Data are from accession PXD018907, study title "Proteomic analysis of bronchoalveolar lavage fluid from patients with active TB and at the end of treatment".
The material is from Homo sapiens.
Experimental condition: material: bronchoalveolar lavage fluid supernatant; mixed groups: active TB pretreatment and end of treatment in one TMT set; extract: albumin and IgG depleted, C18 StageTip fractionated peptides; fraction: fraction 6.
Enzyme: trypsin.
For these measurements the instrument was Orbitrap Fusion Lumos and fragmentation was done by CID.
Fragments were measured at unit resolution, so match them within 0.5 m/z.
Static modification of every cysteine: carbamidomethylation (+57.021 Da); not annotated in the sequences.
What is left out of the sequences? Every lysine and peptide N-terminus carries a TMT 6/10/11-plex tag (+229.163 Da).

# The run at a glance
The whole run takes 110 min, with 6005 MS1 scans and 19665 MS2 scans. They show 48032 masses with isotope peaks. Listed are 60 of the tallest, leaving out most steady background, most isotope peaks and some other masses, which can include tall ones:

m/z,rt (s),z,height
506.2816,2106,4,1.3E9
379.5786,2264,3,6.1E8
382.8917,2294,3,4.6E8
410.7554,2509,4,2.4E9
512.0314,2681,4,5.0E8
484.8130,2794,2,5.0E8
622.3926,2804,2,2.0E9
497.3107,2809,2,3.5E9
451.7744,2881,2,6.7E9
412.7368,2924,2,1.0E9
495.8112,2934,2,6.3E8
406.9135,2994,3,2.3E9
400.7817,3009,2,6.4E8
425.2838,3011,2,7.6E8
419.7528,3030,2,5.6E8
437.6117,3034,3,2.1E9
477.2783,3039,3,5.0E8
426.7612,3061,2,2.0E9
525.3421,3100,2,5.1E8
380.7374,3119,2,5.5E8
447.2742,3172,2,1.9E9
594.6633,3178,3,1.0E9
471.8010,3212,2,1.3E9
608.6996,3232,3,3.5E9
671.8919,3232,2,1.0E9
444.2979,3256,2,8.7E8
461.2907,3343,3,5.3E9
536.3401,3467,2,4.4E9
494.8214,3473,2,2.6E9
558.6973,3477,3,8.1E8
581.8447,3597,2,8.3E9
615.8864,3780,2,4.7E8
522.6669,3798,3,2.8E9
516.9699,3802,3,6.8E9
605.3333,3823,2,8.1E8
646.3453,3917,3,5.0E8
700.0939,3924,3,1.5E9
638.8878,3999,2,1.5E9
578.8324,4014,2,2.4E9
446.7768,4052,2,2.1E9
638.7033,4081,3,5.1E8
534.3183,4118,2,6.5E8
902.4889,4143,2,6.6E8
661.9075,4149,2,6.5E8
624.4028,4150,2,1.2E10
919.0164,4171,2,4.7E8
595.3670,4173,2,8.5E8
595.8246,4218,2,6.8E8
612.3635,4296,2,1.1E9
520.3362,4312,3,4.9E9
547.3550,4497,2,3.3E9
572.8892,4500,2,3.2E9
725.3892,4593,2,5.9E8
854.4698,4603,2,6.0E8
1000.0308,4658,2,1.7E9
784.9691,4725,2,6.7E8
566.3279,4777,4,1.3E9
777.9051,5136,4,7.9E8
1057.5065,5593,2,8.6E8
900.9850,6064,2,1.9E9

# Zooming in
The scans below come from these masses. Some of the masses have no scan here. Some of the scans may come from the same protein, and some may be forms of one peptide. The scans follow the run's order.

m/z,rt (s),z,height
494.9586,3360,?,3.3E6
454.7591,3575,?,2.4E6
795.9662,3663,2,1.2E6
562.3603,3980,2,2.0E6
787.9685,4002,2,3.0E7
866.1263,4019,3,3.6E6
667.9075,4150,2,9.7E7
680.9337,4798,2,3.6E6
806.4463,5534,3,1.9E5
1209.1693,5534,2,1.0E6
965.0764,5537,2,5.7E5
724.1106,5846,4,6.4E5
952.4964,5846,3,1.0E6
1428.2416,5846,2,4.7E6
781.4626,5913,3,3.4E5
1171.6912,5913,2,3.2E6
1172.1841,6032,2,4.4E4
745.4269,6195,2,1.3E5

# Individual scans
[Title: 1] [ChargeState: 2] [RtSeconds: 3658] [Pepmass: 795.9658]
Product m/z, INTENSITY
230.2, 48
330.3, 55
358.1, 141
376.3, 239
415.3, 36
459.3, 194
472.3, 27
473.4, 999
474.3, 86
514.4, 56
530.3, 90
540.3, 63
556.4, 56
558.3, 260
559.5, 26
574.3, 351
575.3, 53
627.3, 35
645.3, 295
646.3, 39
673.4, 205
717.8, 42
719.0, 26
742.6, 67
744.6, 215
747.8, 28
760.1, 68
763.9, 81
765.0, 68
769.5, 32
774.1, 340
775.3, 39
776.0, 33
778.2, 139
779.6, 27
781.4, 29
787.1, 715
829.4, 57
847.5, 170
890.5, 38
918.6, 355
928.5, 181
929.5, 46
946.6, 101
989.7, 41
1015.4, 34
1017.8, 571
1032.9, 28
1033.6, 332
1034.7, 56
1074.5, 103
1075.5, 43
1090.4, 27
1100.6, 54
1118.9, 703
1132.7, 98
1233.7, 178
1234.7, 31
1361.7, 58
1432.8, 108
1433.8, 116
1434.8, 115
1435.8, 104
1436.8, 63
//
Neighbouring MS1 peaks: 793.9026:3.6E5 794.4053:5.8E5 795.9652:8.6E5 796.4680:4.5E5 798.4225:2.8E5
Fragment matches: 376.3 (y1+) | 473.4 (y2+) | 574.3 (y3+) | 673.4 (y4+) | 744.6 (y5+) | 946.6 (y6+) | 1033.6 (y7+) | 1132.7 (y8+) | 1233.7 (y9+) | 358.1 (b1+) | 459.3 (b2+) | 558.3 (b3+) | 645.3 (b4+) | 847.5 (b5+) | 918.6 (b6+) | 1017.8 (b7+) | 556.4 (y3-H2O+) | 928.5 (y6-H2O+) | 540.3 (b3-H2O+) | 627.3 (b4-H2O+) | 829.4 (b5-H2O+) | 1100.6 (b8-H2O+) | 330.3 (a1+) | 530.3 (a3+) | 890.5 (a6+) | 989.7 (a7+) | 787.1 (prec-H2O++) | 474.3 (y2+ isotope) | 559.5 (b3+ isotope) | 575.3 (y3+ isotope) | 646.3 (b4+ isotope) | 1034.7 (y7+ isotope) | 1234.7 (y9+ isotope)
Candidate: QTVSW(ox)AVTPK
Probability correct: 90%

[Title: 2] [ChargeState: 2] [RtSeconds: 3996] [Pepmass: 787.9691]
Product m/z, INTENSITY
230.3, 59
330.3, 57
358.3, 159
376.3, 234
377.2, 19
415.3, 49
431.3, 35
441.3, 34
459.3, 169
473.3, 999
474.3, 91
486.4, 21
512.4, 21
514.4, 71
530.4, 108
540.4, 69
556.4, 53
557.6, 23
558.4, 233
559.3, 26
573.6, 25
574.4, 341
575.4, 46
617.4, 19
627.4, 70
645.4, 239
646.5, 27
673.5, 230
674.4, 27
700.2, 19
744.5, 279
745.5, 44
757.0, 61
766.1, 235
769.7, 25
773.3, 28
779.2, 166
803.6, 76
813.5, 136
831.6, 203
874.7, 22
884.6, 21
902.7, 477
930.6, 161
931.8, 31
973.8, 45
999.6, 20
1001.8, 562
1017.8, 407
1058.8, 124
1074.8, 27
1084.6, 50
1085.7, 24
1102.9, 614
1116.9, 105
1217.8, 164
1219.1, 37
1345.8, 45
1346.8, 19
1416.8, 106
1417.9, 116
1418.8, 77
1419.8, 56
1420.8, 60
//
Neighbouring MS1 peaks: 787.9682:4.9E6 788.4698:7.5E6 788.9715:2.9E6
Relative to scan 1, this peptide measures about 15.99 Da lighter. Recurring here: that scan's b2+, b3+, b4+, y1+, y2+, y3+, y4+ and y5+. Shifted by that mass: scan 1's b5+ to 831.6, b6+ to 902.7, b7+ to 1001.8, y6+ to 930.6, y7+ to 1017.8.
Fragment matches: 376.3 (y1+) | 473.3 (y2+) | 574.4 (y3+) | 673.5 (y4+) | 744.5 (y5+) | 930.6 (y6+) | 1017.8 (y7+) | 1217.8 (y9+) | 358.3 (b1+) | 459.3 (b2+) | 558.4 (b3+) | 645.4 (b4+) | 831.6 (b5+) | 902.7 (b6+) | 1001.8 (b7+) | 556.4 (y3-H2O+) | 999.6 (y7-H2O+) | 441.3 (b2-H2O+) | 540.4 (b3-H2O+) | 627.4 (b4-H2O+) | 813.5 (b5-H2O+) | 884.6 (b6-H2O+) | 1084.6 (b8-H2O+) | 330.3 (a1+) | 431.3 (a2+) | 530.4 (a3+) | 803.6 (a5+) | 779.2 (prec-H2O++) | 377.2 (y1+ isotope) | 474.3 (y2+ isotope) | 557.6 (y3-H2O+ isotope) | 559.3 (b3+ isotope) | 575.4 (y3+ isotope) | 646.5 (b4+ isotope) | 674.4 (y4+ isotope) | 745.5 (y5+ isotope) | 931.8 (y6+ isotope)
Candidate: QTVSWAVTPK
Probability correct: 99%

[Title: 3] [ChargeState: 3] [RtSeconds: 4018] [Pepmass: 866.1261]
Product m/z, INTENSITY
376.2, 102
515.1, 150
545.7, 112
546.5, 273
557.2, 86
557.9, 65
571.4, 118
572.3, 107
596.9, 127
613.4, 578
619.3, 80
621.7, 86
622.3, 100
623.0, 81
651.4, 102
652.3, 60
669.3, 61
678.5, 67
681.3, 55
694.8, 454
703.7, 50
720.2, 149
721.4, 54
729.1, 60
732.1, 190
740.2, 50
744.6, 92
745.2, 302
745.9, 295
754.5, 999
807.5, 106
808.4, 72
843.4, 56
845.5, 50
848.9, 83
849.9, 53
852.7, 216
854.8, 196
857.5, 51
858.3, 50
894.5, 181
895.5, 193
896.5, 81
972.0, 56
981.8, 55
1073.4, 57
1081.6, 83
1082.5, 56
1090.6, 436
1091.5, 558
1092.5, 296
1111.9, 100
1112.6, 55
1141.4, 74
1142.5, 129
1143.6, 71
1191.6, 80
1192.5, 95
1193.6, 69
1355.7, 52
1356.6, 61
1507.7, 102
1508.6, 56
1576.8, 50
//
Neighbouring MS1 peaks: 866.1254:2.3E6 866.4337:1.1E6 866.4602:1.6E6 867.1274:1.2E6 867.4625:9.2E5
Fragment matches: 376.2 (y1+) | 619.3 (y3+) | 807.5 (y5+) | 894.5 (y6+) | 1090.6 (y8+) | 1191.6 (y9+) | 857.5 (b5+) | 571.4 (b8++) | 622.3 (b9++) | 895.5 (b14++) | 694.8 (b10-H2O++ or b10-NH3++) | 745.2 (b11-H2O++ or b11-NH3++)
Candidate: HN(deam)VYINGITYTPVSSTNEK
Probability correct: 50%
Alternatives: HNVYIN(deam)GITYTPVSSTNEK 30%; anything else 20%
The doubt is over which residue is modified.

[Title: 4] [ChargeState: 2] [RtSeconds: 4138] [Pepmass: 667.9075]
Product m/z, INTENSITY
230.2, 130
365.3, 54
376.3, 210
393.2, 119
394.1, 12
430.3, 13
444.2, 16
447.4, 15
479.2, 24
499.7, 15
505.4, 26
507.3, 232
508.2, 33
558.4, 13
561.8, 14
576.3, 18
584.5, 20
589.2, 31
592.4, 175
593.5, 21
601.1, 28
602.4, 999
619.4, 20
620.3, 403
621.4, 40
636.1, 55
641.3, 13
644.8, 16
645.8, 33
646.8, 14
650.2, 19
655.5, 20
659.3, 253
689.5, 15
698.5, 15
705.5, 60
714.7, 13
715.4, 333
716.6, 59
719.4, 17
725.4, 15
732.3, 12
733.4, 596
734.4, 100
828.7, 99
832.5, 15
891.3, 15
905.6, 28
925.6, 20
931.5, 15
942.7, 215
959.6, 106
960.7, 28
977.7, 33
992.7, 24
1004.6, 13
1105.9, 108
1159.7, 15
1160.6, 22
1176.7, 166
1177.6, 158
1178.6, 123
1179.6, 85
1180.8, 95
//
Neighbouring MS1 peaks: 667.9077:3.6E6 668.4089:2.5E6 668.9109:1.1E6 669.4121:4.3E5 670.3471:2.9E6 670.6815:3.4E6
Fragment matches: 376.3 (y1+) | 505.4 (y2+) | 602.4 (y3+) | 715.4 (y4+) | 828.7 (y5+) | 942.7 (y6+) | 393.2 (b1+) | 507.3 (b2+) | 620.3 (b3+) | 733.4 (b4+) | 959.6 (b6+) | 584.5 (y3-H2O+) | 365.3 (a1+) | 479.2 (a2+) | 592.4 (a3+) | 705.5 (a4+) | 394.1 (b1+ isotope) | 508.2 (b2+ isotope) | 621.4 (b3+ isotope) | 734.4 (b4+ isotope) | 960.7 (b6+ isotope)
Candidate: YNLLPEK
Probability correct: 50%
Alternatives: YNILPEK 50%
I/L variants: identical fragment masses.

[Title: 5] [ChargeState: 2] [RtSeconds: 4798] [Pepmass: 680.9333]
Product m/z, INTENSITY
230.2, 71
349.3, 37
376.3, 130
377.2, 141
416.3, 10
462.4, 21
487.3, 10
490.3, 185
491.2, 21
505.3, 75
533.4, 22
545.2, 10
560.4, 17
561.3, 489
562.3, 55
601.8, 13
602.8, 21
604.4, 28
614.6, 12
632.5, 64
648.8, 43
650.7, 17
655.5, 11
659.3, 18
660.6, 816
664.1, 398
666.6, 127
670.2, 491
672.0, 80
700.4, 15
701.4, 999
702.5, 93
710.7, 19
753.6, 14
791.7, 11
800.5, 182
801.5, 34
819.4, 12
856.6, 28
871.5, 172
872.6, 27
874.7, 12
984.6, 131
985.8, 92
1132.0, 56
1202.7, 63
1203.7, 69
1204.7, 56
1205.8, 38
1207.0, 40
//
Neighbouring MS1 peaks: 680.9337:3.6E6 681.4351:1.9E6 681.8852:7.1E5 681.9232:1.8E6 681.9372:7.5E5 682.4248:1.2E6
Fragment matches: 376.3 (y1+) | 505.3 (y2+) | 604.4 (y3+) | 701.4 (y4+) | 800.5 (y5+) | 871.5 (y6+) | 984.6 (y7+) | 377.2 (b1+) | 490.3 (b2+) | 561.3 (b3+) | 660.6 (b4+) | 856.6 (b6+) | 349.3 (a1+) | 462.4 (a2+) | 533.4 (a3+) | 632.5 (a4+) | 672.0 (prec-H2O++) | 491.2 (b2+ isotope) | 562.3 (b3+ isotope) | 702.5 (y4+ isotope) | 801.5 (y5+ isotope) | 872.6 (y6+ isotope) | 985.8 (y7+ isotope)
Candidate: FLAVPVEK
Probability correct: 99%

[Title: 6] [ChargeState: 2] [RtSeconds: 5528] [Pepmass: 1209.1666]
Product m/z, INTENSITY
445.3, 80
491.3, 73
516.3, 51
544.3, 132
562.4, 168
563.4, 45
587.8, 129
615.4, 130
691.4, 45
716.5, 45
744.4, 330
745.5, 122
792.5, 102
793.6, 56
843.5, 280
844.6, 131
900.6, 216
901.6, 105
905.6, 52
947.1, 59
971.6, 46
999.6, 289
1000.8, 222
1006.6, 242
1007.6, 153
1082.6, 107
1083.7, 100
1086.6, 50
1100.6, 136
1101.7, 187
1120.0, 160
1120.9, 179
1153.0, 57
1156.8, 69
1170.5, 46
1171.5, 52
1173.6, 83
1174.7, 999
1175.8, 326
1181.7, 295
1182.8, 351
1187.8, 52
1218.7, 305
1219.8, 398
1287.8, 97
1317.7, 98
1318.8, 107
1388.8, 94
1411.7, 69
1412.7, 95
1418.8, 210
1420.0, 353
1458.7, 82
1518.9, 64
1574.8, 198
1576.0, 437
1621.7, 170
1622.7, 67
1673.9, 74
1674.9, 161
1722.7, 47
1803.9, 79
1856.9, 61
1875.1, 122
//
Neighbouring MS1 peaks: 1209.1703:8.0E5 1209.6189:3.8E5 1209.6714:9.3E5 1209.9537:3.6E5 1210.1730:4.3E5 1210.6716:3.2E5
Fragment matches: 562.4 (y2+) | 691.4 (y3+) | 792.5 (y4+) | 905.6 (y5+) | 1006.6 (y6+) | 1218.7 (y8+) | 1317.7 (y9+) | 1418.8 (y10+) | 1574.8 (y12+) | 1673.9 (y13+) | 445.3 (b3+) | 544.3 (b4+) | 615.4 (b5+) | 744.4 (b6+) | 843.5 (b7+) | 900.6 (b8+) | 999.6 (b9+) | 1100.6 (b10+) | 1411.7 (b13+) | 1856.9 (y15-NH3+) | 1082.6 (b10-H2O+) | 1181.7 (b11-H2O+) | 516.3 (a4+) | 716.5 (a6+) | 971.6 (a9+) | 563.4 (y2+ isotope) | 745.5 (b6+ isotope) | 793.6 (y4+ isotope) | 844.6 (b7+ isotope) | 901.6 (b8+ isotope) | 1000.8 (b9+ isotope) | 1007.6 (y6+ isotope)
Candidate: SAGVAEVGVTVPDTITEWK
Probability correct: 99%

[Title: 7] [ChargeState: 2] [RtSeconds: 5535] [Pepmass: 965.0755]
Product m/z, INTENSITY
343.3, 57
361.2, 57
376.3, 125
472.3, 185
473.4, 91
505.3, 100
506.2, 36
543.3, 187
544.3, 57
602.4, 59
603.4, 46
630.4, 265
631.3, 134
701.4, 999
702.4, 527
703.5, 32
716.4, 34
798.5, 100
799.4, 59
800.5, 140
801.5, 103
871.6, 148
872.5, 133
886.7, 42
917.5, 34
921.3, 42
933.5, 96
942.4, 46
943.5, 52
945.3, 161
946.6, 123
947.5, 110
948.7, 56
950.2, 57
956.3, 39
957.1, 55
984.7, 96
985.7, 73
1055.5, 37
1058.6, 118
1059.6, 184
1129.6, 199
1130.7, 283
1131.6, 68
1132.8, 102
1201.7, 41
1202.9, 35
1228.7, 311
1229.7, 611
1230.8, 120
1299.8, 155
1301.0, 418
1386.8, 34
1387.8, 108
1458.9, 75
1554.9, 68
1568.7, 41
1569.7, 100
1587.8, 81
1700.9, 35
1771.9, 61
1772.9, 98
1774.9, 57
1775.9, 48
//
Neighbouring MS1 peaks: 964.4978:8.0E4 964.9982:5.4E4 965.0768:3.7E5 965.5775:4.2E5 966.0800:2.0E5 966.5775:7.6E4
Compared with scan 5, this peptide measures about 568.28 Da heavier. Shared peaks include that scan's y1+, y2+, y4+, y5+, y6+ and y7+. Shifted by that mass: scan 5's b2+ to 1058.6 (b8+ here), b3+ to 1129.6 (b9+ here), b4+ to 1228.7 (b10+ here).
Fragment matches: 376.3 (y1+) | 505.3 (y2+) | 701.4 (y4+) | 800.5 (y5+) | 871.6 (y6+) | 984.7 (y7+) | 1299.8 (y10+) | 1386.8 (y11+) | 343.3 (b1+) | 472.3 (b2+) | 543.3 (b3+) | 630.4 (b4+) | 798.5 (b6+) | 1058.6 (b8+) | 1129.6 (b9+) | 1228.7 (b10+) | 602.4 (a4+) | 917.5 (a7+) | 506.2 (y2+ isotope) | 544.3 (b3+ isotope) | 631.3 (b4+ isotope) | 702.4 (y4+ isotope) | 799.4 (b6+ isotope) | 985.7 (y7+ isotope)
Candidate: LEASPAFLAVPVEK
Probability correct: 99%

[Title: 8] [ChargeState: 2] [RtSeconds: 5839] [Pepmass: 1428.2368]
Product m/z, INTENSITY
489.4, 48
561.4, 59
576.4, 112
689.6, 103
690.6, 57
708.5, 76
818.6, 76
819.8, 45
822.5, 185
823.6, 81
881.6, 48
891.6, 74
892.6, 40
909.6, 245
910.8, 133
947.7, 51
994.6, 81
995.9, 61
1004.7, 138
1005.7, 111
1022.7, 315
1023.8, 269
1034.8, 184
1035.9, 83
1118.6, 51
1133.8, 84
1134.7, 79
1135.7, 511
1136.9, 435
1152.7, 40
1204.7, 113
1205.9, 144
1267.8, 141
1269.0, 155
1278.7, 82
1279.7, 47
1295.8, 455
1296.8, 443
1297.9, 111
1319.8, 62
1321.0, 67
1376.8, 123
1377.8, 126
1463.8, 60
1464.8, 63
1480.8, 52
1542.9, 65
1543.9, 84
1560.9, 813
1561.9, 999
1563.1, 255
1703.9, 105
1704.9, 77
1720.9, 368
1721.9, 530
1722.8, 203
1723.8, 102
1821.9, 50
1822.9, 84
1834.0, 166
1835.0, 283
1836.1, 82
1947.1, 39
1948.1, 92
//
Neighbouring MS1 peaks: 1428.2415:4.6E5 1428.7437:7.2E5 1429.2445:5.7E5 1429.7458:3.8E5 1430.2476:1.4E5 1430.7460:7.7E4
Fragment matches: 489.4 (y2+) | 576.4 (y3+) | 689.6 (y4+) | 818.6 (y5+) | 947.7 (y6+) | 1034.8 (y7+) | 1133.8 (y8+) | 1319.8 (y10+) | 1376.8 (y11+) | 1463.8 (y12+) | 1560.9 (y13+) | 1720.9 (y14+) | 1834.0 (y15+) | 1947.1 (y16+) | 561.4 (b3+) | 708.5 (b4+) | 822.5 (b5+) | 909.6 (b6+) | 1022.7 (b7+) | 1135.7 (b8+) | 1295.8 (b9+) | 1821.9 (b15+) | 1542.9 (y13-H2O+) | 1543.9 (y13-NH3+) | 1703.9 (y14-NH3+) | 891.6 (b6-H2O+) | 1004.7 (b7-H2O+) | 1118.6 (b8-NH3+) | 1278.7 (b9-NH3+) | 881.6 (a6+) | 994.6 (a7+) | 1267.8 (a9+) | 819.8 (y5+ isotope) | 823.6 (b5+ isotope) | 910.8 (b6+ isotope) | 1035.9 (y7+ isotope) | 1279.7 (b9-NH3+ isotope) | 1296.8 (b9+ isotope) | 1377.8 (y11+ isotope) | 1464.8 (y12+ isotope)
Candidate: ETTFNSLLCPSGGEVSEELSLK
Probability correct: 99%

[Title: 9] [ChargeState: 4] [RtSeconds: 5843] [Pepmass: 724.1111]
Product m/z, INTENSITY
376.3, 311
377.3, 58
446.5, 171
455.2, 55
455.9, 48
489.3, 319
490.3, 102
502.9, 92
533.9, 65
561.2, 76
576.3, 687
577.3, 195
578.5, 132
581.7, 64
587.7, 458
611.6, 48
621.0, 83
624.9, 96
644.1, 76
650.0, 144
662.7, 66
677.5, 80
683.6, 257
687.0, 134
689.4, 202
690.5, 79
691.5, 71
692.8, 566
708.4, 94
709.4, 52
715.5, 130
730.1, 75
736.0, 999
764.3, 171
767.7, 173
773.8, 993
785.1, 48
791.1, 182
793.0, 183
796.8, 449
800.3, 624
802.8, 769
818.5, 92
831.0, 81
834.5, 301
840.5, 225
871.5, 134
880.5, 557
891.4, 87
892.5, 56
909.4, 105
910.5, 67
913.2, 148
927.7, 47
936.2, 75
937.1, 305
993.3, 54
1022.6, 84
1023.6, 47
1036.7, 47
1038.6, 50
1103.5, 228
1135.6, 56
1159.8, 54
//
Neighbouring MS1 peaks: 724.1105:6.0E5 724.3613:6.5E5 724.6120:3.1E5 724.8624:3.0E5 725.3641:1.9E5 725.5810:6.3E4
Against scan 8, this peptide measures about 37.96 Da heavier. The peaks in common include scan 8's b4+, b6+, b7+, b8+, y2+, y3+, y4+ and y5+.
Fragment matches: 376.3 (y1+) | 489.3 (y2+) | 576.3 (y3+) | 689.4 (y4+) | 818.5 (y5+) | 800.3 (y13++) | 993.3 (y16++) | 1036.7 (y17++) | 561.2 (b3+) | 708.4 (b4+) | 909.4 (b6+) | 1022.6 (b7+) | 1135.6 (b8+) | 1038.6 (b17++) | 1159.8 (b19++) | 791.1 (y13-H2O++) | 891.4 (b6-H2O+) | 377.3 (y1+ isotope) | 490.3 (y2+ isotope) | 577.3 (y3+ isotope) | 690.5 (y4+ isotope) | 709.4 (b4+ isotope) | 910.5 (b6+ isotope) | 1023.6 (b7+ isotope)
Candidate: ETTFNSLLCPSGGEVSEELSLK plus a calcium ion in place of two protons (+37.947 Da), site not determined
Probability correct: 90%

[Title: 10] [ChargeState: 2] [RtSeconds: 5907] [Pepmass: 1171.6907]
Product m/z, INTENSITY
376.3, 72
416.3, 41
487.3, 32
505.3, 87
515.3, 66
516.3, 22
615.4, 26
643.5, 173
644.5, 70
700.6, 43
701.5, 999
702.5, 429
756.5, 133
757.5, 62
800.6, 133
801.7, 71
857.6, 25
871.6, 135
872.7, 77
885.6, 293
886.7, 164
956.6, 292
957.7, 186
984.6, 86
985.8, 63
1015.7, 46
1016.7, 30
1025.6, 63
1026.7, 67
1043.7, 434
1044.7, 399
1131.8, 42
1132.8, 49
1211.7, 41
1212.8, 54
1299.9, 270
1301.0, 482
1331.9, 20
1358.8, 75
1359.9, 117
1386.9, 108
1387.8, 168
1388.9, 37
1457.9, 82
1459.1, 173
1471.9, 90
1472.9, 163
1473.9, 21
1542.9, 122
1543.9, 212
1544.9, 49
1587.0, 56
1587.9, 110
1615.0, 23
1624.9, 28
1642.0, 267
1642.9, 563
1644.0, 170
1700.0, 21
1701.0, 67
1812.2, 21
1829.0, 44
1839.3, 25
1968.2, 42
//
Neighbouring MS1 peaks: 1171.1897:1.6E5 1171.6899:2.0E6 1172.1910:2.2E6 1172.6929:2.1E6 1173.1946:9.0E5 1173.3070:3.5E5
Relative to scan 7, this peptide measures about 413.23 Da heavier. Recurring here: scan 7's y1+, y2+, y4+, y5+, y6+, y7+, y10+ and y11+. Moved by the same mass: that scan's b1+ to 756.5 (b5+ here), b2+ to 885.6 (b6+ here), b3+ to 956.6 (b7+ here), b4+ to 1043.7 (b8+ here), b6+ to 1211.7 (b10+ here).
Fragment matches: 376.3 (y1+) | 505.3 (y2+) | 701.5 (y4+) | 800.6 (y5+) | 871.6 (y6+) | 984.6 (y7+) | 1131.8 (y8+) | 1299.9 (y10+) | 1386.9 (y11+) | 1457.9 (y12+) | 1587.0 (y13+) | 1700.0 (y14+) | 416.3 (b2+) | 515.3 (b3+) | 643.5 (b4+) | 756.5 (b5+) | 885.6 (b6+) | 956.6 (b7+) | 1043.7 (b8+) | 1211.7 (b10+) | 1358.8 (b11+) | 1471.9 (b12+) | 1542.9 (b13+) | 1642.0 (b14+) | 1025.6 (b8-H2O+) | 1026.7 (b8-NH3+) | 1624.9 (b14-NH3+) | 615.4 (a4+) | 857.6 (a6+) | 1015.7 (a8+) | 516.3 (b3+ isotope) | 644.5 (b4+ isotope) | 702.5 (y4+ isotope) | 757.5 (b5+ isotope) | 801.7 (y5+ isotope) | 872.7 (y6+ isotope) | 886.7 (b6+ isotope) | 957.7 (b7+ isotope) | 985.8 (y7+ isotope)
Candidate: VSVQLEASPAFLAVPVEK
Probability correct: 99%

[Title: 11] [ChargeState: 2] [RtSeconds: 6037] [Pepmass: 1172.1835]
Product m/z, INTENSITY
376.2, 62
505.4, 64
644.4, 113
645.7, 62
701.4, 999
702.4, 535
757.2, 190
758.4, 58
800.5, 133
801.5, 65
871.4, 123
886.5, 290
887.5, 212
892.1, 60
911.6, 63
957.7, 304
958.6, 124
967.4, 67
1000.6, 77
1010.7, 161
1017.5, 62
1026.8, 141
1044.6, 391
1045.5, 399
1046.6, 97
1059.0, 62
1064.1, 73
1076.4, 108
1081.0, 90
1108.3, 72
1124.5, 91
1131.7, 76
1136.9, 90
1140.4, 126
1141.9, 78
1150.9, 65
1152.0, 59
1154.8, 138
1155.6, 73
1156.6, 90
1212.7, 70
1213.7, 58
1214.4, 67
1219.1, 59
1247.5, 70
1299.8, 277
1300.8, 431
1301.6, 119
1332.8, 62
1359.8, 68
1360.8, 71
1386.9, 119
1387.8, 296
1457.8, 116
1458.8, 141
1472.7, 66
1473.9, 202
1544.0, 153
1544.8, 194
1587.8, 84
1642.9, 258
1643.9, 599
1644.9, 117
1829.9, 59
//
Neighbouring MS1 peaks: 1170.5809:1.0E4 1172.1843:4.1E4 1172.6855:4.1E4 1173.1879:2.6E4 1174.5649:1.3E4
Against scan 10, this peptide measures about 0.99 Da heavier. The peaks in common include scan 10's y2+, y4+, y5+, y6+, y8+, y10+, y11+ and y12+.
Fragment matches: 376.2 (y1+) | 505.4 (y2+) | 701.4 (y4+) | 800.5 (y5+) | 871.4 (y6+) | 1131.7 (y8+) | 1299.8 (y10+) | 1386.9 (y11+) | 1457.8 (y12+) | 644.4 (b4+) | 886.5 (b6+) | 957.7 (b7+) | 1044.6 (b8+) | 1212.7 (b10+) | 1359.8 (b11+) | 1472.7 (b12+) | 1642.9 (b14+) | 1124.5 (b9-NH3+) | 702.4 (y4+ isotope) | 801.5 (y5+ isotope) | 887.5 (b6+ isotope) | 958.6 (b7+ isotope) | 1213.7 (b10+ isotope) | 1360.8 (b11+ isotope)
Candidate: VSVQ(deam)LEASPAFLAVPVEK
Probability correct: 95%

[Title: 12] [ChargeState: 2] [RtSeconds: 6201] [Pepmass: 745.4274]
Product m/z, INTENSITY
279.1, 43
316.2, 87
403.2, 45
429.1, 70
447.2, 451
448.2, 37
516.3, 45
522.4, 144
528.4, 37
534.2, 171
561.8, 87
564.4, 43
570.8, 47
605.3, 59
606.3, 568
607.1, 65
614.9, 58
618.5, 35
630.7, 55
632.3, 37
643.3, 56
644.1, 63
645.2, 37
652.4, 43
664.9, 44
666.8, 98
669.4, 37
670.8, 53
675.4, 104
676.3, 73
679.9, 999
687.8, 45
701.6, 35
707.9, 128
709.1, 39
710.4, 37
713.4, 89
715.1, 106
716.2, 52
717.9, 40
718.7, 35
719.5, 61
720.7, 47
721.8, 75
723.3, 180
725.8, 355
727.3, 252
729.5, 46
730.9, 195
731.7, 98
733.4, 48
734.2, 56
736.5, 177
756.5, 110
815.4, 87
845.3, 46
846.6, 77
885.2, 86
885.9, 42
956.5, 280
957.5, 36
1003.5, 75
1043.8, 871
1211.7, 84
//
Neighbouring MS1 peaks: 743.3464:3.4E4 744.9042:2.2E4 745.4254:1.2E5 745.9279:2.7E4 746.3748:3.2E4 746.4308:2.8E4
Against scan 10, this peptide measures about 852.53 Da lighter. Shared peaks include scan 10's b4+, b5+, b7+, b8+ and b10+. Shifted by that mass: scan 10's y8+ to 279.1 (y2+ here), y10+ to 447.2 (y4+ here), y11+ to 534.2 (y5+ here), y12+ to 605.3 (y6+ here).
Fragment matches: 279.1 (y2+) | 447.2 (y4+) | 534.2 (y5+) | 605.3 (y6+) | 643.3 (b4+) | 756.5 (b5+) | 956.5 (b7+) | 1043.8 (b8+) | 1211.7 (b10+) | 516.3 (y5-H2O+) | 736.5 (prec-H2O++) | 448.2 (y4+ isotope)
Candidate: VSVQLEASPAFL
Probability correct: 99%

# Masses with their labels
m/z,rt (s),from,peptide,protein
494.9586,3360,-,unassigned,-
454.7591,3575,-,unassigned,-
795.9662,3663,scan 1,QTVSW(ox)AVTPK,A2M
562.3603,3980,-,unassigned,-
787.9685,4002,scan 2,QTVSWAVTPK,A2M
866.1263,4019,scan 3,HN(deam)VYINGITYTPVSSTNEK (only a guess),"A2M, if the peptide is right"
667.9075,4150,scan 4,YNLLPEK (I or L uncertain),A2M (or a close relative)
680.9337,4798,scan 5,FLAVPVEK,A2M
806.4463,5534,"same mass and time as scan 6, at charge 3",SAGVAEVGVTVPDTITEWK,A2M
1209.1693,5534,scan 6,SAGVAEVGVTVPDTITEWK,A2M
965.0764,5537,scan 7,LEASPAFLAVPVEK,A2M
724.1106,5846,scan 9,"ETTFNSLLCPSGGEVSEELSLK, carrying a calcium ion in place of two protons (+37.947 Da) at an undetermined site",A2M
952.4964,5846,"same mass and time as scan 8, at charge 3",ETTFNSLLCPSGGEVSEELSLK,A2M
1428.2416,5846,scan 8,ETTFNSLLCPSGGEVSEELSLK,A2M
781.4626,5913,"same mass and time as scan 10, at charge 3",VSVQLEASPAFLAVPVEK,A2M
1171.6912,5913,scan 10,VSVQLEASPAFLAVPVEK,A2M
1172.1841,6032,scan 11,VSVQ(deam)LEASPAFLAVPVEK,A2M
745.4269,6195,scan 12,VSVQLEASPAFL,A2M

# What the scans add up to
- Scans 1, 2, 4, 5, 6, 7, 8, 9, 10, 11 and 12: 8 peptides of Alpha-2-macroglobulin (A2M, P01023). These scans cover residues 619-625, 748-766, 824-841, 854-863 and 913-934 of its 1474 residues. 1 of the peptides could also come from a close relative. Scan 3 may belong here too.